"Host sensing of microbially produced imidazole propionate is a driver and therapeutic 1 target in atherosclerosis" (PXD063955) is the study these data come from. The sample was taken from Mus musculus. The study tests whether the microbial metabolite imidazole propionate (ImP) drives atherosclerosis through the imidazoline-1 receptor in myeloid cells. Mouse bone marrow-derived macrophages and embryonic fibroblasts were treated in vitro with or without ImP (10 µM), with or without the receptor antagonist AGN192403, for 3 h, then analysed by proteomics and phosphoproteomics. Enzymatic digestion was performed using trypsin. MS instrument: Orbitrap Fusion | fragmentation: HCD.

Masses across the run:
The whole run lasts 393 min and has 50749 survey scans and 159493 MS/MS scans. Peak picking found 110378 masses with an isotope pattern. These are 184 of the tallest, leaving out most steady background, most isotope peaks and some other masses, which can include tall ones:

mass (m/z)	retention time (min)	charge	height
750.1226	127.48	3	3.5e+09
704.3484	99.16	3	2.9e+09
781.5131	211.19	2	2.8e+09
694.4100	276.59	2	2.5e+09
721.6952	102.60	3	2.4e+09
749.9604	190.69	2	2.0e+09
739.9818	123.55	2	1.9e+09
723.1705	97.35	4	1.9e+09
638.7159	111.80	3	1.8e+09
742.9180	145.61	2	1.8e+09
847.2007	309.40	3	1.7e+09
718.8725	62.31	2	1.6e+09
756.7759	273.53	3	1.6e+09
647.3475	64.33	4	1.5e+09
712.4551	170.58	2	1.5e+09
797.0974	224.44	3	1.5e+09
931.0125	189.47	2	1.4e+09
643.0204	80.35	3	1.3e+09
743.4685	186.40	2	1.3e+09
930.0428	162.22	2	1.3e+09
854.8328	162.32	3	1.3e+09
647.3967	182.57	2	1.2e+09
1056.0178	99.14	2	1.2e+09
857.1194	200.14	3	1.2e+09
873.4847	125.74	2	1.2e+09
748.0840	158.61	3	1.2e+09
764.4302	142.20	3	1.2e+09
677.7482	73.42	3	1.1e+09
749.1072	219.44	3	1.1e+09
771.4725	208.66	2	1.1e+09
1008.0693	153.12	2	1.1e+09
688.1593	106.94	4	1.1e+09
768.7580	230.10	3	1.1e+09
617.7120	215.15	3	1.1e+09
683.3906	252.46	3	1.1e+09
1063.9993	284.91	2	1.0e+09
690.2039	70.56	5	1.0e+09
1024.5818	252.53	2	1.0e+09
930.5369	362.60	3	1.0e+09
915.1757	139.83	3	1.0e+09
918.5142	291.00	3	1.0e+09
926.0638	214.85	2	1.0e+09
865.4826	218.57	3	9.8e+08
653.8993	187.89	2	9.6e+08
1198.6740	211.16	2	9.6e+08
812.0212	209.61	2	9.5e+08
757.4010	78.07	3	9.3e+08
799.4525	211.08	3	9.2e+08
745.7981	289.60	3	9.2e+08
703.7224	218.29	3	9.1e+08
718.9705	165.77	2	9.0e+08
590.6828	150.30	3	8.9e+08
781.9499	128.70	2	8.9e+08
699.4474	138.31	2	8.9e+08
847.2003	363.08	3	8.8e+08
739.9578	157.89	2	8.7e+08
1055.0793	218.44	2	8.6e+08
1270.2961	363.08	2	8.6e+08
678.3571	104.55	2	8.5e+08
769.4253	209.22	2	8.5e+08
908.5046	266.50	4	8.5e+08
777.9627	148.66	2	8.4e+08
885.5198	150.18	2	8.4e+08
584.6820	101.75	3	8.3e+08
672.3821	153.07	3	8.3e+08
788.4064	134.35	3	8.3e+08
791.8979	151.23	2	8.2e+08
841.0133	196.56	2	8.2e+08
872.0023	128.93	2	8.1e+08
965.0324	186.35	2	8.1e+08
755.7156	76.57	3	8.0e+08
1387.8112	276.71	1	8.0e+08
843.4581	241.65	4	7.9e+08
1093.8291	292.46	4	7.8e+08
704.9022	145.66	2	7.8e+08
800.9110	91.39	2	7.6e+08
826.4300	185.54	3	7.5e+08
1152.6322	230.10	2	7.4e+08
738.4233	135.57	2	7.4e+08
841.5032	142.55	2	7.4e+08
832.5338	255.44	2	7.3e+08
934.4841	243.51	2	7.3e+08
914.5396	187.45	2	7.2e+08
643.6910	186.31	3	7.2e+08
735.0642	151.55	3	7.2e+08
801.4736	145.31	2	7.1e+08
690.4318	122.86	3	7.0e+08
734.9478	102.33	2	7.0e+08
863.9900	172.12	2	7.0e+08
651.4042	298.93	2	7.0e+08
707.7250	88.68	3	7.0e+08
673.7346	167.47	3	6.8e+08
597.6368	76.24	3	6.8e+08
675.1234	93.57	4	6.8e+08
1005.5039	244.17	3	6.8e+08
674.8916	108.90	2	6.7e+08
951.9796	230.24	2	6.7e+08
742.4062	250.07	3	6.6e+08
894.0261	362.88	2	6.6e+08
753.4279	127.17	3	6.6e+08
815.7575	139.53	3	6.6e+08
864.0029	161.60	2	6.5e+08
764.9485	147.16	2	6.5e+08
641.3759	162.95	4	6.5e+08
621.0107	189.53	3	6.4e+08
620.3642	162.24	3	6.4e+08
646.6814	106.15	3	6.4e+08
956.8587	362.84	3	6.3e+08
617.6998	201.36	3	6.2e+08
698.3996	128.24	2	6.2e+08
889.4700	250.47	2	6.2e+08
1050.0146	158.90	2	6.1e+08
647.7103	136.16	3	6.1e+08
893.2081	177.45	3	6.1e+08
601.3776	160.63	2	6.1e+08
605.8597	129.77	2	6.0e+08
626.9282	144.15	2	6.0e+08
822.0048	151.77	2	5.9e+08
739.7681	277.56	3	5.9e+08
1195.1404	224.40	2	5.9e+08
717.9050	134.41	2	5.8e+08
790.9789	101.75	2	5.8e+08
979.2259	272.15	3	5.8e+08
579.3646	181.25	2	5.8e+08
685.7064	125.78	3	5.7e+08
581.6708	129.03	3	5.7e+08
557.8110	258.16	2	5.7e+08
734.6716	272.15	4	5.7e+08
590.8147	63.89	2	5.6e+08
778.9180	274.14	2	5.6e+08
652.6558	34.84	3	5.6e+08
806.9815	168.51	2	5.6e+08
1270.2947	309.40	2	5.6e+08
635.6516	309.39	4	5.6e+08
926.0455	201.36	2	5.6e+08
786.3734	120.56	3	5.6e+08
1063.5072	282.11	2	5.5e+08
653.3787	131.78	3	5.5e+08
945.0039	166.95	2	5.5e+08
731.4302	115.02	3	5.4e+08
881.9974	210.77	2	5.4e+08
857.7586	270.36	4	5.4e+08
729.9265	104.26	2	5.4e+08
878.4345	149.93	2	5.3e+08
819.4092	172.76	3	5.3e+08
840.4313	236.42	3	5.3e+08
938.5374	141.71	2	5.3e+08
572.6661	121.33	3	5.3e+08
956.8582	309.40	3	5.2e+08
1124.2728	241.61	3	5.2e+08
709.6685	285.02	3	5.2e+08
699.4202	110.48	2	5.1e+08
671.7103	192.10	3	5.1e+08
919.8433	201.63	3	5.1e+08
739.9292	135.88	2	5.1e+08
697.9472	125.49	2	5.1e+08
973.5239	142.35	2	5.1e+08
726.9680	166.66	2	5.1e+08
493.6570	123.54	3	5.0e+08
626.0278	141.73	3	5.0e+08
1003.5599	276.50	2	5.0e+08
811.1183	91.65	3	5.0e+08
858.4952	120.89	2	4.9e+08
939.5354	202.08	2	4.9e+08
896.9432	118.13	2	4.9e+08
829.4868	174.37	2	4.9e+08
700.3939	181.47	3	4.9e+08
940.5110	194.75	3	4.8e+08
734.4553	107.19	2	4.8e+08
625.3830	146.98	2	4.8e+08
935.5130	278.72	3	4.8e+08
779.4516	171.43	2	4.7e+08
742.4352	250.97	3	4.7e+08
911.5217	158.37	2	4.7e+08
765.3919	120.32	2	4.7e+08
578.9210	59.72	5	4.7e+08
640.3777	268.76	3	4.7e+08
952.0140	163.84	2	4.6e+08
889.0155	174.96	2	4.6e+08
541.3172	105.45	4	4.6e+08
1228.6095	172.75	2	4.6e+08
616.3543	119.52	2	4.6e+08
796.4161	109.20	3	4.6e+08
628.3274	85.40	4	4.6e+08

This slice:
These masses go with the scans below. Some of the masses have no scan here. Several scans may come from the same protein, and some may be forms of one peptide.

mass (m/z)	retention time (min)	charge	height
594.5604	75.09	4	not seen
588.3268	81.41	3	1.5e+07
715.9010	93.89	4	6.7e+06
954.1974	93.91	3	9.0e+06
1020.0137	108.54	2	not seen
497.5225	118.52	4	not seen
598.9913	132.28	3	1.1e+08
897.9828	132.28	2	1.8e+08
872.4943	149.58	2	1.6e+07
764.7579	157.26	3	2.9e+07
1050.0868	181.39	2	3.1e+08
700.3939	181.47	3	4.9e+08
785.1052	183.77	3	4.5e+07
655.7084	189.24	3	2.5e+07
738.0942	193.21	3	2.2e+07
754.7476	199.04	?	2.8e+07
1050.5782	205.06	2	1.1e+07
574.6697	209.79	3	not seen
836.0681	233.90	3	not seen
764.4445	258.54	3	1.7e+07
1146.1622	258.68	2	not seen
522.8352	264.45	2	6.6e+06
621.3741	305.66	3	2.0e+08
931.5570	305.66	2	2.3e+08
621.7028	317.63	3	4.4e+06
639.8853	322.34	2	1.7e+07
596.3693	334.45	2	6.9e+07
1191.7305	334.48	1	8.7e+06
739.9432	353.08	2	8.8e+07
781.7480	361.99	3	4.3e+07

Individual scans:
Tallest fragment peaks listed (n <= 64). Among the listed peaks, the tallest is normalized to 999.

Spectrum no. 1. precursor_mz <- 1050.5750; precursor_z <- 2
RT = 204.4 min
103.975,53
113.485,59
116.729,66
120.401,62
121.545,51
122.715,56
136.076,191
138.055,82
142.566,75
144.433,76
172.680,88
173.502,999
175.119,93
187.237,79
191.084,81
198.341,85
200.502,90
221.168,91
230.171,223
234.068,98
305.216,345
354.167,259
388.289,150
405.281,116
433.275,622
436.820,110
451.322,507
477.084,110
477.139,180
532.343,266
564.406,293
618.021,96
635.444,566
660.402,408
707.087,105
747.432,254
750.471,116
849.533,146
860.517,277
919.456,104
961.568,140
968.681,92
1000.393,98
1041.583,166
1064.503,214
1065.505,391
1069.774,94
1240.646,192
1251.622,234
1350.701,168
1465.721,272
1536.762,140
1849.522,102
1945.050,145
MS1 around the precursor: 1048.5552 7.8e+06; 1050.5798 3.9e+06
Fragment annotation: no assignments
Sequence: none found

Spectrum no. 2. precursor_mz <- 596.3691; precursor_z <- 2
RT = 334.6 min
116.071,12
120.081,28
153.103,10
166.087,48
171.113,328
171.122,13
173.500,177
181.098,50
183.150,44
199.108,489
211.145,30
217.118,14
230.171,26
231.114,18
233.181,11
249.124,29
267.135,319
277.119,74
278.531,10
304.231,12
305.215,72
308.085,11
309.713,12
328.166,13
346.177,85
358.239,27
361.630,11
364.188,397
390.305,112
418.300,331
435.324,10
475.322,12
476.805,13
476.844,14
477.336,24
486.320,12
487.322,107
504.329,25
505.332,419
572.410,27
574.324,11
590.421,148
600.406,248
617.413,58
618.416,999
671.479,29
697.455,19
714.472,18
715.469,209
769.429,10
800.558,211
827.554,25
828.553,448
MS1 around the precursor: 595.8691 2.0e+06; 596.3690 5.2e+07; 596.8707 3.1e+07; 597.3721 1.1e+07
Fragment annotation: y1 +F 166.087, y2 +T 267.135, y3 +P 364.188, y5 +PL 574.324, b1 +(tmtpro)-I 418.300, b2 +S 505.332, b3 +L 618.416, b4 +P 715.469, b5 +L 828.553, y2-H2O 249.124, y3-H2O 346.177, b2-H2O 487.322, b3-H2O 600.406, b4-H2O 697.455, a1 390.305, a2 477.336, a3 590.421, a5 800.558, int PT-CO 171.113, int PT-H2O 181.098, int LP-CO 183.150, int PT 199.108, int LP 211.145, imm. F 120.081, cleaved tag 305.215
Sequence: (tmtpro)-ISLPLPTF
Certainty: 99%

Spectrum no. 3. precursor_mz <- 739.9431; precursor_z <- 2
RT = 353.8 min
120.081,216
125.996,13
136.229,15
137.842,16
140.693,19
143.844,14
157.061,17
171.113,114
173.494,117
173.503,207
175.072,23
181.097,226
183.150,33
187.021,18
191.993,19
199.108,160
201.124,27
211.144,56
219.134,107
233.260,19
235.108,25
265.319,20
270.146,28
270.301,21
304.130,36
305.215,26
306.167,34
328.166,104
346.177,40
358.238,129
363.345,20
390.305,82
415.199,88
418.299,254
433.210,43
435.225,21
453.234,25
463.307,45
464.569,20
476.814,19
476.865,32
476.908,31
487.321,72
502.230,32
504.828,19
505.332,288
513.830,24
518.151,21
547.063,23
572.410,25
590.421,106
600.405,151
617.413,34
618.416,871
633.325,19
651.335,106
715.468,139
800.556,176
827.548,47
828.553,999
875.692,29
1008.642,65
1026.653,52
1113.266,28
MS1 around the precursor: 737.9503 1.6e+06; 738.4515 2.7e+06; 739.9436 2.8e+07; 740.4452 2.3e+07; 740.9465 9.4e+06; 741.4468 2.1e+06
Against scan 2, this peptide measures about 287.15 Da heavier. The peaks in common include that scan's b1, b2, b3, b4 and b5. Moved by the same mass: that scan's y1 to 453.234 (y4 here), y3 to 651.335 (y6 here).
Fragment annotation: y2 +SL 219.134, y3 +S 306.167, y4 +F 453.234, y6 +PT 651.335, b1 +(tmtpro)-I 418.299, b2 +S 505.332, b3 +L 618.416, b4 +P 715.468, b5 +L 828.553, b7 +PT 1026.653, y2-H2O 201.124, y4-H2O 435.225, y6-H2O 633.325, b2-H2O 487.321, b3-H2O 600.405, b7-H2O 1008.642, a1 390.305, a3 590.421, a5 800.556, int SS-H2O 157.061, int PT-CO 171.113, int SS 175.072, int PT-H2O 181.097, int LP-CO 183.150, int PT 199.108, int LP 211.144, int FS 235.108, int PTF-H2O 328.166, int PTF 346.177, int PTFS 433.210, imm. F 120.081, cleaved tag 305.215
Sequence: (tmtpro)-ISLPLPTFSSL
Certainty: 99%

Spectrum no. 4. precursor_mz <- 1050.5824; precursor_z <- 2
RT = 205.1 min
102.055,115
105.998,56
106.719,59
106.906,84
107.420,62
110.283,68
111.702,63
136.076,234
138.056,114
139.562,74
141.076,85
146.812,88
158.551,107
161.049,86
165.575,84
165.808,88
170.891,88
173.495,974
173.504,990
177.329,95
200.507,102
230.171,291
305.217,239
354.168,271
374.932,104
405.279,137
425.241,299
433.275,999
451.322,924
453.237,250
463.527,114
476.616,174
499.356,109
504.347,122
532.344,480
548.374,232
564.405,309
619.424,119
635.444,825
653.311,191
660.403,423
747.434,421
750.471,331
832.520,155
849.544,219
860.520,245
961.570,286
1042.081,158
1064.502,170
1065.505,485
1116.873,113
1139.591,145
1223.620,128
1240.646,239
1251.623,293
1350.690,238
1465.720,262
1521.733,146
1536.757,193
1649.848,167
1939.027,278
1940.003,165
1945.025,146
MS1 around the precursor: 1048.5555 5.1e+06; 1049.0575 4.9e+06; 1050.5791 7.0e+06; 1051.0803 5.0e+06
Fragment annotation: no assignments
Sequence: not identified

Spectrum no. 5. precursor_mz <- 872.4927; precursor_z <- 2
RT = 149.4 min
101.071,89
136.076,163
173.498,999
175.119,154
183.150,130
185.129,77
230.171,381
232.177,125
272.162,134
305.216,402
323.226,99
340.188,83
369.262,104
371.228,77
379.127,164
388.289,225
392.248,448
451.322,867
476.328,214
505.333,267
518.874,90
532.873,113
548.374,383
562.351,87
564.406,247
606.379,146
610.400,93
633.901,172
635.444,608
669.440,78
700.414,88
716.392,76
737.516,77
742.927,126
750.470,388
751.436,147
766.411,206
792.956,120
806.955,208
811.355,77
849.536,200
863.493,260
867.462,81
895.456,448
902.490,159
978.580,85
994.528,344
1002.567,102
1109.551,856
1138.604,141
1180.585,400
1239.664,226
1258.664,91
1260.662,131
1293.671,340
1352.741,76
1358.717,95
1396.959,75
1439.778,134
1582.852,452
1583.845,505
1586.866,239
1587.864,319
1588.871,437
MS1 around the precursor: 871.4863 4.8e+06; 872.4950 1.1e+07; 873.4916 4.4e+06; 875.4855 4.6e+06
Fragment annotation: y1 +K(tmtpro) 451.322, y2 +L 564.406, y3 +A 635.444, y4 +D 750.470, y5 +V 849.536, y6 +E 978.580, y7 +C(cam) 1138.604, y8 +T 1239.664, y9 +L 1352.741, b1 +(tmtpro)-S 392.248, b2 +L 505.333, b3 +T 606.379, b4 +C(cam) 766.411, b5 +E 895.456, b6 +V 994.528, b7 +D 1109.551, b8 +A 1180.585, b9 +L 1293.671, a5 867.462, prec-H2O++ 863.493, int AL 185.129, cleaved tag 305.216
Sequence: (tmtpro)-SLTC(cam)EVDALK(tmtpro)
Certainty: 99%

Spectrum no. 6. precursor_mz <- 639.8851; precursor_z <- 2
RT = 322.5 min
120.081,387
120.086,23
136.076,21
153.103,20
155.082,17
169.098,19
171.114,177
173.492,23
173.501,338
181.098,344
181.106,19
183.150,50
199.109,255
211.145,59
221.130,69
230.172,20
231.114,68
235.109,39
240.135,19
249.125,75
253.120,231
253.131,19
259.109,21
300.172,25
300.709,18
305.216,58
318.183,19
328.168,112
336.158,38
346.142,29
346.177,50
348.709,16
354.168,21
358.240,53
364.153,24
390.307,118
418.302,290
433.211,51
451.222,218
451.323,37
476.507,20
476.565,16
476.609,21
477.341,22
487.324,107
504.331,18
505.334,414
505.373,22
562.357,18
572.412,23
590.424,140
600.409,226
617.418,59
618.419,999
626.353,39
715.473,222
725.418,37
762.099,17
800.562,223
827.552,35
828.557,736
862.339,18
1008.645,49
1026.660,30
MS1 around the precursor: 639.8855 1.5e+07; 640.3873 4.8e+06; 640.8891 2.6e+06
Relative to scan 2, the neutral mass is about 87.03 Da heavier. The peaks in common include that scan's b1, b2, b3, b4 and b5. Shifted by that mass: that scan's y1 to 253.120 (y2 here), y2 to 354.168 (y3 here), y3 to 451.222 (y4 here).
Fragment annotation: y2 +FS 253.120, y3 +T 354.168, y4 +P 451.222, b1 +(tmtpro)-I 418.302, b2 +S 505.334, b3 +L 618.419, b4 +P 715.473, b5 +L 828.557, b7 +PT 1026.660, y2-H2O 235.109, y3-H2O 336.158, y4-H2O 433.211, b2-H2O 487.324, b3-H2O 600.409, b7-H2O 1008.645, a1 390.307, a2 477.341, a3 590.424, a5 800.562, int PT-CO 171.114, int PT-H2O 181.098, int LP-CO 183.150, int PT 199.109, int LP 211.145, int TF-CO 221.130, int TF-H2O 231.114, int TF 249.125, int PTF-H2O 328.168, int PTF 346.177, imm. F 120.081, cleaved tag 305.216
Sequence: (tmtpro)-ISLPLPTFS
Certainty: 99%

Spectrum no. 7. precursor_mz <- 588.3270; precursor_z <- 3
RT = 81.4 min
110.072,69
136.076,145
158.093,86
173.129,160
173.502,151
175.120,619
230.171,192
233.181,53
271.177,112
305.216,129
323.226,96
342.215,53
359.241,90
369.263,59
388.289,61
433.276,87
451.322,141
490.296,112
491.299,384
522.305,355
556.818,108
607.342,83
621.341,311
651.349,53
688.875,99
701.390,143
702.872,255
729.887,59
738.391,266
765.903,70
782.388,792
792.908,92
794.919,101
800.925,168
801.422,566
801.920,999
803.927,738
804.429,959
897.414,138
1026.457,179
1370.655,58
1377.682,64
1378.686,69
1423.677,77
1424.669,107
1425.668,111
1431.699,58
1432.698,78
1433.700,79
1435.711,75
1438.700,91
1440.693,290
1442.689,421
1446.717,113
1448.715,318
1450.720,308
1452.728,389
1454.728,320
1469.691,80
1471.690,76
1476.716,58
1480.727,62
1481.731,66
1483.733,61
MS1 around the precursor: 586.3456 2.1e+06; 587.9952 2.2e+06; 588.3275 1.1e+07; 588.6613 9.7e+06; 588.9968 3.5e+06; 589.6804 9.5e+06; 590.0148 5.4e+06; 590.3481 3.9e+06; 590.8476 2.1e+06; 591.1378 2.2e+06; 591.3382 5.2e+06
Fragment annotation: y1 +R 175.120, y3 +AL 359.241, y4 +Y 522.305, y5 +E 651.349, y6 +M 782.388, y7 +D 897.414, y8 +E 1026.457, b1++ +(tmtpro)-K(tmtpro) 369.263, b3++ +ED 491.299, b4++ +M 556.818, b5++ +E 621.341, b6++ +Y 702.872, b7++ +A 738.391, y1-NH3 158.093, y2-NH3 271.177, y3-NH3 342.215, imm. Y 136.076, cleaved tag 305.216
Sequence: (tmtpro)-K(tmtpro)EDMEYALR
Certainty: 99%

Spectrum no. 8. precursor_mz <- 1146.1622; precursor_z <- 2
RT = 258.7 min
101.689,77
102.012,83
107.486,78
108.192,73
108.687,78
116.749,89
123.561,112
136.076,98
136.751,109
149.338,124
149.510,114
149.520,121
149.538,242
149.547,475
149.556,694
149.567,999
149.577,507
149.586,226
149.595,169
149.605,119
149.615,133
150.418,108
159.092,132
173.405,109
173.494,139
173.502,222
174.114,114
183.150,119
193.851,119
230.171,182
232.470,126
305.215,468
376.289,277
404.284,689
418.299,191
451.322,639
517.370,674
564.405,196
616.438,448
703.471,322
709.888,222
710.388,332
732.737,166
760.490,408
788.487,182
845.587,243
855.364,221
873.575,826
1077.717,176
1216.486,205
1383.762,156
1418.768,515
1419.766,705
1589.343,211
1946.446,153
Fragment annotation: y1 +K(tmtpro) 451.322, y2 +L 564.405, y10 1418.768, y10++ 709.888, b1 +(tmtpro)-V 404.284, b2 +L 517.370, b3 +V 616.438, b4 +S 703.471, b5 +G 760.490, b6 +L 873.575, a1 376.289, a6 845.587, imm. W 159.092, cleaved tag 305.215, y10++ 13C 710.388, y10 13C 1419.766
Sequence: (tmtpro)-VLVSGLPPSGSWQDLK(tmtpro)
Certainty: 99%

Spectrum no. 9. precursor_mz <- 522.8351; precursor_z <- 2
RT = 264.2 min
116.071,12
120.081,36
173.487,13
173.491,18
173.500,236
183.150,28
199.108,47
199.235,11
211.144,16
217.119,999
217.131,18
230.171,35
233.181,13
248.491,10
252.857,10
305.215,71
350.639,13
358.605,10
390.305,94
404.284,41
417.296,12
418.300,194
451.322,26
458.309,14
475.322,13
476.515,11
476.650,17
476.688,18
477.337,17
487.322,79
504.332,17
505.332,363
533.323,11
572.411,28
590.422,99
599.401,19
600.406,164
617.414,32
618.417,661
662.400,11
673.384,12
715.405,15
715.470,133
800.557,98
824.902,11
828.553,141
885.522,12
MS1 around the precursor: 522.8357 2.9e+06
Against scan 2, the neutral mass is about 147.07 Da lighter. Shared peaks include that scan's b1, b2, b3, b4 and b5. Moved by the same mass: scan 2's y3 to 217.119 (y2 here).
Fragment annotation: y2 +PT 217.119, b1 +(tmtpro)-I 418.300, b2 +S 505.332, b3 +L 618.417, b4 +P 715.470, b5 +L 828.553, y2-H2O 199.108, b2-H2O 487.322, b3-H2O 600.406, a1 390.305, a2 477.337, a3 590.422, a5 800.557, int LP-CO 183.150, int LP 211.144, cleaved tag 305.215
Sequence: (tmtpro)-ISLPLPT
Certainty: 90%

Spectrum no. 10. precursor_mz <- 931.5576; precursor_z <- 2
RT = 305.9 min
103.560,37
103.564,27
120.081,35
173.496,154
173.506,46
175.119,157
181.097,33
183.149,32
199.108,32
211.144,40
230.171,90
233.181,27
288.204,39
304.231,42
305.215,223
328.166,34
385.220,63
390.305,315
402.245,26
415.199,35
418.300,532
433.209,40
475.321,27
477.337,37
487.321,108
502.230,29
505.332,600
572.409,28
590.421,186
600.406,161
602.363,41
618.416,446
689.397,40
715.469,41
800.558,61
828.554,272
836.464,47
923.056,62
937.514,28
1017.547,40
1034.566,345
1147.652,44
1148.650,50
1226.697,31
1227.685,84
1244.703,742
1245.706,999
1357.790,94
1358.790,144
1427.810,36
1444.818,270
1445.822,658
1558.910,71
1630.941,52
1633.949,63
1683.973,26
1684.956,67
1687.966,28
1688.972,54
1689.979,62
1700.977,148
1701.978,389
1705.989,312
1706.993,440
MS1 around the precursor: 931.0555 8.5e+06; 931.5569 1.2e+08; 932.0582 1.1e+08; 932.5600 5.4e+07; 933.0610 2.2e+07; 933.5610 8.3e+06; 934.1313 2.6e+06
Against scan 3, the neutral mass is about 383.23 Da heavier. Shared peaks include that scan's b1, b2, b3, b4 and b5. Moved by the same mass: that scan's y2 to 602.363 (y5 here), y3 to 689.397 (y6 here), y4 to 836.464 (y7 here), y6 to 1034.566 (y9 here).
Fragment annotation: y1 +R 175.119, y2 +L 288.204, y3 +N 402.245, y5 +SL 602.363, y6 +S 689.397, y7 +F 836.464, y8 +T 937.514, y9 +P 1034.566, y10 +L 1147.652, y11 +P 1244.703, y12 +L 1357.790, y13 +S 1444.818, b1 +(tmtpro)-I 418.300, b2 +S 505.332, b3 +L 618.416, b4 +P 715.469, b5 +L 828.554, y3-NH3 385.220, y9-NH3 1017.547, y11-H2O 1226.697, y11-NH3 1227.685, b2-H2O 487.321, b3-H2O 600.406, a1 390.305, a2 477.337, a3 590.421, a5 800.558, int PT-H2O 181.097, int LP-CO 183.149, int PT 199.108, int LP 211.144, int PTFS 433.209, imm. F 120.081, cleaved tag 305.215, y10 13C 1148.650, y11 13C 1245.706, y12 13C 1358.790
Sequence: (tmtpro)-ISLPLPTFSSLNLR
Certainty: 99%

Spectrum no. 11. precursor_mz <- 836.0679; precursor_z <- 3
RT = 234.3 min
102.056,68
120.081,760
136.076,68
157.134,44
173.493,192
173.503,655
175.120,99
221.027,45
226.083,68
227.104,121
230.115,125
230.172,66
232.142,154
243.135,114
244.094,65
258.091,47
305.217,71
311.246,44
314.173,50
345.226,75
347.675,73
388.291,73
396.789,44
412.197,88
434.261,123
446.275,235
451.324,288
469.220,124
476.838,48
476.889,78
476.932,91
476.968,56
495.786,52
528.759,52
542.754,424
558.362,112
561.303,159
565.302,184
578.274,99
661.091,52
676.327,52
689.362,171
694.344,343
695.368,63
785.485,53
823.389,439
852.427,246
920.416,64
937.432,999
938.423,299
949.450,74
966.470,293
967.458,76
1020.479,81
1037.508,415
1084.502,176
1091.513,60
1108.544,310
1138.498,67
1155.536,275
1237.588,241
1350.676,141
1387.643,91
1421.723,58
Fragment annotation: y1 +R 175.120, y2 +G 232.142, y3 +I 345.226, y4 +T 446.275, y5 +D 561.303, y6 +Q 689.362, y7 +Y 852.427, y8 +N 966.470, y9 +A 1037.508, y10 +A 1108.544, y11 +E 1237.588, y12 +L 1350.676, y13 +A 1421.723, b1 +(tmtpro)-E 434.261, b2 +M 565.302, b3 +E 694.344, b4 +E 823.389, b5 +N 937.432, b6 +F 1084.502, b7 +A 1155.536, y8-NH3 949.450, y9-NH3 1020.479, y10-NH3 1091.513, b3-H2O 676.327, int EN-H2O 226.083, int LE 243.135, int EN 244.094, int ALE 314.173, imm. E 102.056, imm. F 120.081, imm. Y 136.076, cleaved tag 305.217
Sequence: (tmtpro)-EMEENFALEAANYQDTIGR at M+1
Certainty: 90%

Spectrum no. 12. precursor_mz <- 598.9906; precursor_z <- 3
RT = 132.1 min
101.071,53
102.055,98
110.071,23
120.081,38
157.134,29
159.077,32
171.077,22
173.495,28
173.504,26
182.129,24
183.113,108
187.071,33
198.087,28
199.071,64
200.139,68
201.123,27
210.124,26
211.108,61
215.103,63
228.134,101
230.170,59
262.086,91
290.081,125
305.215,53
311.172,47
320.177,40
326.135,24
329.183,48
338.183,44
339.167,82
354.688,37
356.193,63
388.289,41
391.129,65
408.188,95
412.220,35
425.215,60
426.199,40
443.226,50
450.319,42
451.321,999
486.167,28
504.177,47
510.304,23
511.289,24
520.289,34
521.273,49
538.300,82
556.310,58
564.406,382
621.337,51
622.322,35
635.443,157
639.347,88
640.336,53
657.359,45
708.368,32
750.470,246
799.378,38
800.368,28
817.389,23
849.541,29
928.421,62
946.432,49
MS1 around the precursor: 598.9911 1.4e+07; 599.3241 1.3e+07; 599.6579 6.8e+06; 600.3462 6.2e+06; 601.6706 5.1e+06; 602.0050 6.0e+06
Relative to scan 5, the neutral mass is about 50.98 Da heavier. Recurring here: scan 5's y1, y2, y3, y4 and y5. Moved by the same mass: that scan's b1 to 443.226 (b4 here), b2 to 556.310 (b5 here), b3 to 657.359 (b6 here), b4 to 817.389 (b7 here), b5 to 946.432 (b8 here).
Fragment annotation: y1 +K(tmtpro) 451.321, y2 +L 564.406, y3 +A 635.443, y4 +D 750.470, y5 +V 849.541, b2 +QV 228.134, b3 +Q 356.193, b4 +S 443.226, b5 +L 556.310, b6 +T 657.359, b7 +C(cam) 817.389, b8 +E 946.432, b2-H2O 210.124, b2-NH3 211.108, b3-H2O 338.183, b3-NH3 339.167, b4-H2O 425.215, b4-NH3 426.199, b5-H2O 538.300, b6-H2O 639.347, b6-NH3 640.336, b7-H2O 799.378, b7-NH3 800.368, b8-H2O 928.421, a1 101.071, a2 200.139, int DA-CO 159.077, int SL-H2O 183.113, int DA 187.071, int SL 201.123, int VD 215.103, int TC(cam) 262.086, int C(cam)E 290.081, int QSL-H2O 311.172, int QSL 329.183, int TC(cam)E 391.129, int C(cam)EVD 504.177, imm. E 102.055, cleaved tag 305.215
Sequence: QVQSLTC(cam)EVDALK(tmtpro)
Certainty: 99%

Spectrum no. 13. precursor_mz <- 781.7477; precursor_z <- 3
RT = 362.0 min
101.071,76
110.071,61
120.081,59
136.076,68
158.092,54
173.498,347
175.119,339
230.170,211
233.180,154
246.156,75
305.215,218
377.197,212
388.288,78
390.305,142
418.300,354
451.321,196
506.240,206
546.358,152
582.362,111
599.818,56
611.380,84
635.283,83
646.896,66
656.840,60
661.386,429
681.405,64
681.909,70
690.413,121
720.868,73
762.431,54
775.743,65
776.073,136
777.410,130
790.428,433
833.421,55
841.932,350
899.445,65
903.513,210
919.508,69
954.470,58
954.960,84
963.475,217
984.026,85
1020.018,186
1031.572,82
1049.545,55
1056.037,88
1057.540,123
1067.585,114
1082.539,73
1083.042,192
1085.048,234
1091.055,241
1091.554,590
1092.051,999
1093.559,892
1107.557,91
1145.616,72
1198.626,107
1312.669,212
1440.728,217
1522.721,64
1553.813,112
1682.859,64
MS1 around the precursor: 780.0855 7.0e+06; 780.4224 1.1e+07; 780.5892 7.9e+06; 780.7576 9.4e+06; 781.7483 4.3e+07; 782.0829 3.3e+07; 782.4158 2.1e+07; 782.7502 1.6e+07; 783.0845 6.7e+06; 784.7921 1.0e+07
Fragment annotation: y1 +R 175.119, y2 +A 246.156, y3 +M 377.197, y4 +E 506.240, y5 +E 635.283, y6 +K(tmtpro) 1067.585, y7 +M 1198.626, y7++ 599.818, y8 +N 1312.669, y8++ 656.840, y9 +Q 1440.728, y9++ 720.868, y10 +I 1553.813, y10++ 777.410, y11 +E 1682.859, y11++ 841.932, y12++ +D 899.445, y13++ +Q 963.475, b1 +(tmtpro)-L 418.300, b2 +Q 546.358, b3 +D 661.386, b4 +E 790.428, b5 +I 903.513, b6 +Q 1031.572, b7 +N 1145.616, b10++ +MK(tmtpro)E 919.508, b11++ +E 984.026, b12++ +M 1049.545, y1-NH3 158.092, y11-NH3++ 833.421, y13-H2O++ 954.470, y13-NH3++ 954.960, a1 390.305, a4 762.431, prec-H2O+++ 775.743, prec-NH3+++ 776.073, imm. Q 101.071, cleaved tag 305.215
Sequence: (tmtpro)-LQDEIQNMK(tmtpro)EEMAR
Certainty: 99%

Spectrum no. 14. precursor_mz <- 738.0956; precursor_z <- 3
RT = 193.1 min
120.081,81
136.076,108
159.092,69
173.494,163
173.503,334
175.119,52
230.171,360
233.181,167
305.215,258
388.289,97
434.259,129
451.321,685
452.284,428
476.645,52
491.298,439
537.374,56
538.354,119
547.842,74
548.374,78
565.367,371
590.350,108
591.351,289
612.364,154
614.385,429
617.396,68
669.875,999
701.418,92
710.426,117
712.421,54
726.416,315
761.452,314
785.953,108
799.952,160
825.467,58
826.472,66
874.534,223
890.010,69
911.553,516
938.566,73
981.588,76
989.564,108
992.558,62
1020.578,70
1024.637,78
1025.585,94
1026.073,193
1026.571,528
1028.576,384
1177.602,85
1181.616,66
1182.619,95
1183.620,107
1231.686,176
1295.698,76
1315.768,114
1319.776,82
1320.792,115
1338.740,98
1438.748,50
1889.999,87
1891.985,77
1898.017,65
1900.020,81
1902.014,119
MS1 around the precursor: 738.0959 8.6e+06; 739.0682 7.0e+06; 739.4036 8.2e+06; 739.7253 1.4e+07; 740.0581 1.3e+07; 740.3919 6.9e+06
Fragment annotation: y1 +K(tmtpro) 451.321, y2 +Y 614.385, y3 +F 761.452, y4 +L 874.534, y5 +D 989.564, y7 +LE 1231.686, y9++ +K(tmtpro)D 890.010, b1 +(tmtpro)-E 434.259, b3 +K(tmtpro)D 981.588, b3++ 491.298, b4++ +L 547.842, b5++ +E 612.364, b6 +D 1338.740, b6++ 669.875, b7++ +L 726.416, b8++ +F 799.952, imm. F 120.081, imm. Y 136.076, cleaved tag 305.215
Sequence: (tmtpro)-EK(tmtpro)DLEDLFYK(tmtpro)
Certainty: 99%

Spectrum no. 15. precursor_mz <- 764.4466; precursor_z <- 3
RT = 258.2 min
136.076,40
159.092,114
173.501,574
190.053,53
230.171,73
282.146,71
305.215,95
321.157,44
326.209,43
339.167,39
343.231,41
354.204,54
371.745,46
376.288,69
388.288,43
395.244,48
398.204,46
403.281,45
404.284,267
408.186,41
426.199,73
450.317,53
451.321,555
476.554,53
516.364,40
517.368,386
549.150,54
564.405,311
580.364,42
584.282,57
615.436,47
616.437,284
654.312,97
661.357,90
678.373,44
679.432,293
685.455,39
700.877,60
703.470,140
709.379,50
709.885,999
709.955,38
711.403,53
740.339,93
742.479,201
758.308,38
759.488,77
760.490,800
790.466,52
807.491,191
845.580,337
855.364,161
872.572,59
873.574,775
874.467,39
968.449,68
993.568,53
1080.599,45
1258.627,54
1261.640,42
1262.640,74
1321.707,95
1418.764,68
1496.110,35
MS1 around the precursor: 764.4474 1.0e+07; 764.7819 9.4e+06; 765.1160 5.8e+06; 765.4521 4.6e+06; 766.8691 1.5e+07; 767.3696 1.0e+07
The same neutral mass as scan 8, in a different charge state and at about the same time. Recurring here: scan 8's b3, b4, b5, b6, y1, y2, y10 and y10++.
Fragment annotation: y1 +K(tmtpro) 451.321, y2 +L 564.405, y3 +D 679.432, y4 +Q 807.491, y5 +W 993.568, y6 +S 1080.599, y9 +PSG 1321.707, y9++ 661.357, y10 +P 1418.764, y10++ 709.885, b1 +(tmtpro)-V 404.284, b2 +L 517.368, b3 +V 616.437, b4 +S 703.470, b5 +G 760.490, b6 +L 873.574, y4-NH3 790.466, y4-H2O++ 395.244, y10-H2O++ 700.877, b4-H2O 685.455, b5-H2O 742.479, a1 376.288, a6 845.580, int PPS 282.146, int PPSG 339.167, int PPSGS 426.199, imm. W 159.092, cleaved tag 305.215
Sequence: (tmtpro)-VLVSGLPPSGSWQDLK(tmtpro)
Certainty: 99%

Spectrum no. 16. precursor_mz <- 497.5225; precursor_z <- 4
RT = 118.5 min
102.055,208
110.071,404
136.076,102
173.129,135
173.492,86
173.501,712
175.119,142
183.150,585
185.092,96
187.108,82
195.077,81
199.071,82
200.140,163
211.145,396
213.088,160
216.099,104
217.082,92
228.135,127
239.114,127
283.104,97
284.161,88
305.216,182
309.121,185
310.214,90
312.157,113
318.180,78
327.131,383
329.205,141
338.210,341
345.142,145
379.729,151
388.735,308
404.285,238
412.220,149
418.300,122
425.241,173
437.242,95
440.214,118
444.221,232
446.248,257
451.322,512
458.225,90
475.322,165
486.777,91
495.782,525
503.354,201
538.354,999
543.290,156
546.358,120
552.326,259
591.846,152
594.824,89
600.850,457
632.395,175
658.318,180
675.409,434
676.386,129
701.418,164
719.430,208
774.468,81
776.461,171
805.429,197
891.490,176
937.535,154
Fragment annotation: y1 +K(tmtpro) 451.322, y2 +S 538.354, y3 +H 675.409, y3++ 338.210, y4 +T 776.461, y4++ 388.735, y5 +D 891.490, y5++ 446.248, y6++ +V 495.782, y7++ +L 552.326, y8++ +P 600.850, b3 +ETN 345.142, b4 +L 458.225, y3-H2O++ 329.205, y4-H2O++ 379.729, y5-H2O++ 437.242, y6-H2O++ 486.777, y8-H2O++ 591.846, b2-H2O 213.088, b3-H2O 327.131, b4-H2O 440.214, a1 102.055, int LP-CO 183.150, int ES-H2O 199.071, int NL-CO 200.140, int LP 211.145, int TN 216.099, int ES 217.082, int NL 228.135, int TH 239.114, int PLV 310.214, int PLVD 425.241, imm. H 110.071, cleaved tag 305.216
Sequence: ETNLESLPLVDTHSK(tmtpro)
Certainty: 99%

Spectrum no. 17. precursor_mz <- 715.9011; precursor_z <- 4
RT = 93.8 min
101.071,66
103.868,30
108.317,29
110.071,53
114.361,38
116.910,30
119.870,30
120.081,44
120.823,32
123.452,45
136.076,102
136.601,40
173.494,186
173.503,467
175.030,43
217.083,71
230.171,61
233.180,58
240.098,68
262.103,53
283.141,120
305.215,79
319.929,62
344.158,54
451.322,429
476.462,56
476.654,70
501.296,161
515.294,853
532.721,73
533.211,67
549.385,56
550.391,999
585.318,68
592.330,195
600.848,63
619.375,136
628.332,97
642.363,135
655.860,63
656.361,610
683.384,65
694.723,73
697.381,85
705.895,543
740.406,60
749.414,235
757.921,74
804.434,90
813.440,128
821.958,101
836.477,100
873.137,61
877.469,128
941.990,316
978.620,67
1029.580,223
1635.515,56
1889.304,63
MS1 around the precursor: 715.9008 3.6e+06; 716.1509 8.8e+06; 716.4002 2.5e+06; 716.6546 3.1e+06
Fragment annotation: y1 +K(tmtpro) 451.322, y2 +V 550.391, y6 978.620, b8 1029.580, b8++ 515.294, b10++ +PG 592.330, b11++ +Q 656.361, b12++ +V 705.895, b13++ +S 749.414, b14++ +Q 813.440, b15++ +Q 877.469, b16++ +E 941.990, b12-NH3++ 697.381, b13-H2O++ 740.406, b14-H2O++ 804.434, int DT 217.083, int PGQ 283.141, int SQQ 344.158, imm. Q 101.071, cleaved tag 305.215
Sequence: (tmtpro)-RGAGTPGQPGQVSQQELDTVVK(tmtpro)
Certainty: 90%

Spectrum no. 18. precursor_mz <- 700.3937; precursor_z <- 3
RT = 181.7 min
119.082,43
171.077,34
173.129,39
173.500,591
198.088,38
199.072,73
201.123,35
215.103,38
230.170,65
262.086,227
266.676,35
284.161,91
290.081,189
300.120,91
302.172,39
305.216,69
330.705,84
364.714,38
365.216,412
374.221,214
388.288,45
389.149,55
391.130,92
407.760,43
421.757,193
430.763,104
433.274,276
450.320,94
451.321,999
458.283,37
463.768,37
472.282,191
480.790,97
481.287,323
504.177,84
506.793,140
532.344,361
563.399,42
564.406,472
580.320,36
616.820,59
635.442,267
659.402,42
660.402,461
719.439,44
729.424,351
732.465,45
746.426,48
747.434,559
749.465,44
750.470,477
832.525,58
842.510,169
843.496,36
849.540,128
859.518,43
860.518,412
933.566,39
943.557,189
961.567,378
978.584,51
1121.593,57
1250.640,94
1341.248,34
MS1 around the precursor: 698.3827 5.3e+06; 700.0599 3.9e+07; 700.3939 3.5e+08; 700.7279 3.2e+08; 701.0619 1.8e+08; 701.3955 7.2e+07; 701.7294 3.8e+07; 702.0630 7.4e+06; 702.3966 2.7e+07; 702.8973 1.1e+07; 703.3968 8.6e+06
Compared with scan 12, this peptide measures about 304.21 Da heavier. Shared peaks include scan 12's y1, y2, y3, y4 and y5. Shifted by that mass: that scan's b2 to 532.344, b3 to 660.402, b4 to 747.434, b5 to 860.518, b6 to 961.567.
Fragment annotation: y1 +K(tmtpro) 451.321, y2 +L 564.406, y3 +A 635.442, y4 +D 750.470, y5 +V 849.540, y6 +E 978.584, b1 +(tmtpro)-Q 433.274, b2 +V 532.344, b3 +Q 660.402, b4 +S 747.434, b5 +L 860.518, b6 +T 961.567, b7 +C(cam) 1121.593, b8 +E 1250.640, y4-H2O 732.465, y6-H2O++ 480.790, b4-H2O 729.424, b5-H2O 842.510, b5-NH3 843.496, b6-H2O 943.557, a4 719.439, a5 832.525, a6 933.566, int SL-CO 173.129, int SL 201.123, int VD 215.103, int TC(cam) 262.086, int SLT-H2O 284.161, int C(cam)E 290.081, int SLT 302.172, int C(cam)EV 389.149, int TC(cam)E 391.130, int C(cam)EVD 504.177, cleaved tag 305.216
Sequence: (tmtpro)-QVQSLTC(cam)EVDALK(tmtpro)
Certainty: 99%

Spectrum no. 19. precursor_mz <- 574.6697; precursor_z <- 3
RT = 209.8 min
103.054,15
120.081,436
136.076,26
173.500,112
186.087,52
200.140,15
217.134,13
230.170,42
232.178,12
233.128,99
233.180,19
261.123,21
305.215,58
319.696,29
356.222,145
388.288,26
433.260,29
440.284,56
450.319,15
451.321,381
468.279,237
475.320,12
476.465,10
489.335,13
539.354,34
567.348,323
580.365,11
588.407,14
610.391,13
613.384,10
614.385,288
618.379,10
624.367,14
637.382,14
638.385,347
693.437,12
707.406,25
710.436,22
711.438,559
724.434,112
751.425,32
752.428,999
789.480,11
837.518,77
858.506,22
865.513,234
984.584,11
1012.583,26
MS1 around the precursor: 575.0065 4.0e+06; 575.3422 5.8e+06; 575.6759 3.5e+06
Fragment annotation: no assignments
Sequence: unknown
Several fragments fit a peptide of similar m/z: (tmtpro)-YVANLFPYK(tmtpro) (3+, m/z 575.01): y1 451.321, b2 567.348, y2 614.385, b3 638.385, y3 711.438, b4 752.428, y4 858.506, b5 865.513, b6 1012.583

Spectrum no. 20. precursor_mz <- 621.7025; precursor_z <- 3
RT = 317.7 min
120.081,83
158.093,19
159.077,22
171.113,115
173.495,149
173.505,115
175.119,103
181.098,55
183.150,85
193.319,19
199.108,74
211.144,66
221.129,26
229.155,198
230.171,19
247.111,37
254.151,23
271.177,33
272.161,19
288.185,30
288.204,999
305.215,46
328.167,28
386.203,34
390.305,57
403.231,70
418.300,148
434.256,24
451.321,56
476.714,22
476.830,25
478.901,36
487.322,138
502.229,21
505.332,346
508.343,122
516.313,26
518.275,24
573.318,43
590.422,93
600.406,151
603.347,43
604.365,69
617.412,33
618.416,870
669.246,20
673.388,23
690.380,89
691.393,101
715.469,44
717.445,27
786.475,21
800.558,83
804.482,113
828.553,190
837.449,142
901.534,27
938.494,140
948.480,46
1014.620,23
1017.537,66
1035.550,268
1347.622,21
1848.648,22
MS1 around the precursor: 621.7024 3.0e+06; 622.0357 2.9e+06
Compared with scan 10, the neutral mass is about 0.99 Da heavier. Shared peaks include that scan's b1, b2, b3, b4, b5, y1 and y2. Moved by the same mass: scan 10's y3 to 403.231, y5 to 603.347, y6 to 690.380, y7 to 837.449, y8 to 938.494.
Fragment annotation: y1 +R 175.119, y2 +L 288.204, y3 +N(deam) 403.231, y4 +L 516.313, y5 +S 603.347, y6 +S 690.380, y7 +F 837.449, y8 +T 938.494, y9 +P 1035.550, y9++ 518.275, b1 +(tmtpro)-I 418.300, b2 +S 505.332, b3 +L 618.416, b4 +P 715.469, b5 +L 828.553, y1-NH3 158.093, y2-NH3 271.177, y3-NH3 386.203, y9-H2O 1017.537, b2-H2O 487.322, b3-H2O 600.406, a1 390.305, a3 590.422, a5 800.558, int PT-CO 171.113, int PT-H2O 181.098, int LP-CO 183.150, int PT 199.108, int LP 211.144, imm. F 120.081, cleaved tag 305.215
Sequence: (tmtpro)-ISLPLPTFSSLN(deam)LR
Certainty: 99%

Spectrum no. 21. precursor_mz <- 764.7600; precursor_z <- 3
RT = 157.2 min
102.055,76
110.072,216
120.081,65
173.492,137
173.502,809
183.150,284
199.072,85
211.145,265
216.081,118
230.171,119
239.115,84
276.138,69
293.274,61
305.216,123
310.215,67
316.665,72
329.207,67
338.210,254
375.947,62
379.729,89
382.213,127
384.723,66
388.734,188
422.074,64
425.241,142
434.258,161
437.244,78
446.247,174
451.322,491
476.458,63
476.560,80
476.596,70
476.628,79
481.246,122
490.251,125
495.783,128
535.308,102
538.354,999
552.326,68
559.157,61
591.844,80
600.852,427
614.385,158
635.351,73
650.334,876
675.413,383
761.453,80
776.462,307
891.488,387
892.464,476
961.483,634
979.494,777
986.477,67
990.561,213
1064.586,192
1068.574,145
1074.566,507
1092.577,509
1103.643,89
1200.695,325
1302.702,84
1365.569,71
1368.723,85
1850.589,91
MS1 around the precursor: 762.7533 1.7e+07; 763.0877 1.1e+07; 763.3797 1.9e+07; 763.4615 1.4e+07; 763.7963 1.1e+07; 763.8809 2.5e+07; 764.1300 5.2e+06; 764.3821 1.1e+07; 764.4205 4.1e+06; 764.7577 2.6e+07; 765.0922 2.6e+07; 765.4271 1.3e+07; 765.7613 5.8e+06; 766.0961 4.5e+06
Relative to scan 16, the neutral mass is about 305.20 Da heavier. Shared peaks include scan 16's y3++, y4, y4++, y5, y5++, y6++, y7++ and y8++. Shifted by that mass: scan 16's b3 to 650.334.
Fragment annotation: y1 +K(tmtpro) 451.322, y2 +S 538.354, y3 +H 675.413, y3++ 338.210, y4 +T 776.462, y4++ 388.734, y5 +D 891.488, y5++ 446.247, y6 +V 990.561, y6++ 495.783, y7 +L 1103.643, y7++ 552.326, y8 +P 1200.695, y8++ 600.852, b1 +(tmtpro)-E 434.258, b2 +T 535.308, b3 +N(deam) 650.334, b5 +LE 892.464, b6 +S 979.494, b7 +L 1092.577, y3-H2O++ 329.207, y4-H2O++ 379.729, y5-H2O++ 437.244, y8-H2O++ 591.844, b6-H2O 961.483, b7-H2O 1074.566, a7 1064.586, int LP-CO 183.150, int LP 211.145, int TH 239.115, int PLV 310.215, int PLVD 425.241, imm. E 102.055, imm. H 110.072, cleaved tag 305.216
Sequence: (tmtpro)-ETN(deam)LESLPLVDTHSK(tmtpro)
Certainty: 99%

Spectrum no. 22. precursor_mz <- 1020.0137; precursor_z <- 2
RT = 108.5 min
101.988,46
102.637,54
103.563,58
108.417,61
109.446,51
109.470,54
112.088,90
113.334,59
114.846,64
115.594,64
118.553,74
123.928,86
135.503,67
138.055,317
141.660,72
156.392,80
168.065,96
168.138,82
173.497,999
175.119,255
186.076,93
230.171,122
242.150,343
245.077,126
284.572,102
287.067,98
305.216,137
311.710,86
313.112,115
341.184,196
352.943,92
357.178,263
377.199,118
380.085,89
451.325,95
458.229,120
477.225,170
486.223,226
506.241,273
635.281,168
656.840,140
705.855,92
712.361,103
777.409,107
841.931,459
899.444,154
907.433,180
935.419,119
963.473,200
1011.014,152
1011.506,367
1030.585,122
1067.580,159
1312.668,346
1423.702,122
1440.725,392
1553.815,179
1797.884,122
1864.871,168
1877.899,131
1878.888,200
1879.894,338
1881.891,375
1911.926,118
Compared with scan 13, this peptide measures about 304.21 Da lighter. The peaks in common include that scan's y8, y8++, y9, y10, y10++, y11++, y12++ and y13++. Shifted by that mass: scan 13's b2 to 242.150, b3 to 357.178, b4 to 486.223.
Fragment annotation: y1 +R 175.119, y3 +MA 377.199, y4 +E 506.241, y5 +E 635.281, y6 +K(tmtpro) 1067.580, y8 +NM 1312.668, y8++ 656.840, y9 +Q 1440.725, y10 +I 1553.815, y10++ 777.409, y11++ +E 841.931, y12 +D 1797.884, y12++ 899.444, y13++ +Q 963.473, b2 +LQ 242.150, b3 +D 357.178, b4 +E 486.223, y9-NH3 1423.702, y9-NH3++ 712.361, a4 458.229, prec-H2O++ 1011.014, prec-NH3++ 1011.506, int DE 245.077, imm. R-NH3 112.088, cleaved tag 305.216
Sequence: LQDEIQNMK(tmtpro)EEMAR
Certainty: 99%

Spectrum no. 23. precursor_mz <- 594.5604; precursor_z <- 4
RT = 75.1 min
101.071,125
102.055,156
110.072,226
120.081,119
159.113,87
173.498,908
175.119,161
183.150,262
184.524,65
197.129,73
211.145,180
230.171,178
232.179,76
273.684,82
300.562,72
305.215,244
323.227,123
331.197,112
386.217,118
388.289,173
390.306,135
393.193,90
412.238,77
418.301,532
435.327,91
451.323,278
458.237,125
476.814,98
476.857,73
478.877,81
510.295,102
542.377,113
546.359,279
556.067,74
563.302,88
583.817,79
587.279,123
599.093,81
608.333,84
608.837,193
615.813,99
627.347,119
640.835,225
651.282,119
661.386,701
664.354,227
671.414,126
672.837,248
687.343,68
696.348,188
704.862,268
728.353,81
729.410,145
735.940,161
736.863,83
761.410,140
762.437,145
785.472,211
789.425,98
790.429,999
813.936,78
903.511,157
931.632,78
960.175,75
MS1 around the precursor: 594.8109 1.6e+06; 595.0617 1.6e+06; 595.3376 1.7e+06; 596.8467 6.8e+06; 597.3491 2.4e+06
Against scan 13, this peptide measures about 31.99 Da heavier. The peaks in common include that scan's b1, b2, b3, b4, b5 and y1. Moved by the same mass, divided by the ion's charge: scan 13's y7++ to 615.813, y8++ to 672.837, y9++ to 736.863.
Fragment annotation: y1 +R 175.119, y3 +M(ox)A 393.193, y5 +EE 651.282, y7++ +M(ox)K(tmtpro) 615.813, y8++ +N 672.837, y9++ +Q 736.863, b1 +(tmtpro)-L 418.301, b2 +Q 546.359, b3 +D 661.386, b4 +E 790.429, b5 +I 903.511, y4-CH4SO 458.237, y5-CH4SO 587.279, y7-CH4SO++ 583.817, y8-CH4SO++ 640.835, y9-CH4SO++ 704.862, y9-NH3++ 728.353, a1 390.306, a4 762.437, imm. Q 101.071, imm. E 102.055, cleaved tag 305.215
Sequence: (tmtpro)-LQDEIQNM(ox)K(tmtpro)EEM(ox)AR
Certainty: 99%

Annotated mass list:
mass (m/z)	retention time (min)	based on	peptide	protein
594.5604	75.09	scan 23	(tmtpro)-LQDEIQNM(ox)K(tmtpro)EEM(ox)AR	Vim
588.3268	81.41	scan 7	(tmtpro)-K(tmtpro)EDMEYALR	Srsf9
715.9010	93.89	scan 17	(tmtpro)-RGAGTPGQPGQVSQQELDTVVK(tmtpro)	Lman1
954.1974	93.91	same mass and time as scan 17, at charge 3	(tmtpro)-RGAGTPGQPGQVSQQELDTVVK(tmtpro)	Lman1
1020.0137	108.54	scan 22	LQDEIQNMK(tmtpro)EEMAR	Vim
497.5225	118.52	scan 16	ETNLESLPLVDTHSK(tmtpro)	Vim
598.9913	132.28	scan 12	QVQSLTC(cam)EVDALK(tmtpro)	Vim
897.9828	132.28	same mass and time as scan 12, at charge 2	QVQSLTC(cam)EVDALK(tmtpro)	Vim
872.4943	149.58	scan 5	(tmtpro)-SLTC(cam)EVDALK(tmtpro)	Vim
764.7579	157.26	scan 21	(tmtpro)-ETN(deam)LESLPLVDTHSK(tmtpro)	Vim
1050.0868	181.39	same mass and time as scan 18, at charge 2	(tmtpro)-QVQSLTC(cam)EVDALK(tmtpro)	Vim
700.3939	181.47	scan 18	(tmtpro)-QVQSLTC(cam)EVDALK(tmtpro)	Vim
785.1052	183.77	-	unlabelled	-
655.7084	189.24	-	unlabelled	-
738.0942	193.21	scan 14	(tmtpro)-EK(tmtpro)DLEDLFYK(tmtpro)	Srsf9
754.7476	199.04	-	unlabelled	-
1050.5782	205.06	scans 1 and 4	unlabelled	-
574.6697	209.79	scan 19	unlabelled	-
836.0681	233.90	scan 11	(tmtpro)-EMEENFALEAANYQDTIGR at M+1	Vim
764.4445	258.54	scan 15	(tmtpro)-VLVSGLPPSGSWQDLK(tmtpro)	Srsf9
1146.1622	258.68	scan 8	(tmtpro)-VLVSGLPPSGSWQDLK(tmtpro)	Srsf9
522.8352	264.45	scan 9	(tmtpro)-ISLPLPT	Vim (or a close relative)
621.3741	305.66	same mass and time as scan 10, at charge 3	(tmtpro)-ISLPLPTFSSLNLR	Vim
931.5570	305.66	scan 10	(tmtpro)-ISLPLPTFSSLNLR	Vim
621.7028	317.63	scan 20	(tmtpro)-ISLPLPTFSSLN(deam)LR	Vim
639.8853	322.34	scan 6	(tmtpro)-ISLPLPTFS	Vim
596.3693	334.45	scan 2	(tmtpro)-ISLPLPTF	Vim
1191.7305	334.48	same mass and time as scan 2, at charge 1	(tmtpro)-ISLPLPTF	Vim
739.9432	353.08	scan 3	(tmtpro)-ISLPLPTFSSL	Vim
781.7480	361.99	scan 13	(tmtpro)-LQDEIQNMK(tmtpro)EEMAR	Vim

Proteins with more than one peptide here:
- Scans 2, 3, 5, 6, 9, 10, 11, 12, 13, 16, 18, 20, 21, 22 and 23: 10 peptides of Vimentin (Vim, P20152). These scans cover residues 322-334, 346-378 and 411-439 of its 466 residues. 1 of the peptides could also come from a close relative.
- Scans 7, 8, 14 and 15: 3 peptides of Serine/arginine-rich splicing factor 9 (Srsf9, Q9D0B0). These scans cover residues 28-37, 114-129 and 156-164 of its 222 residues.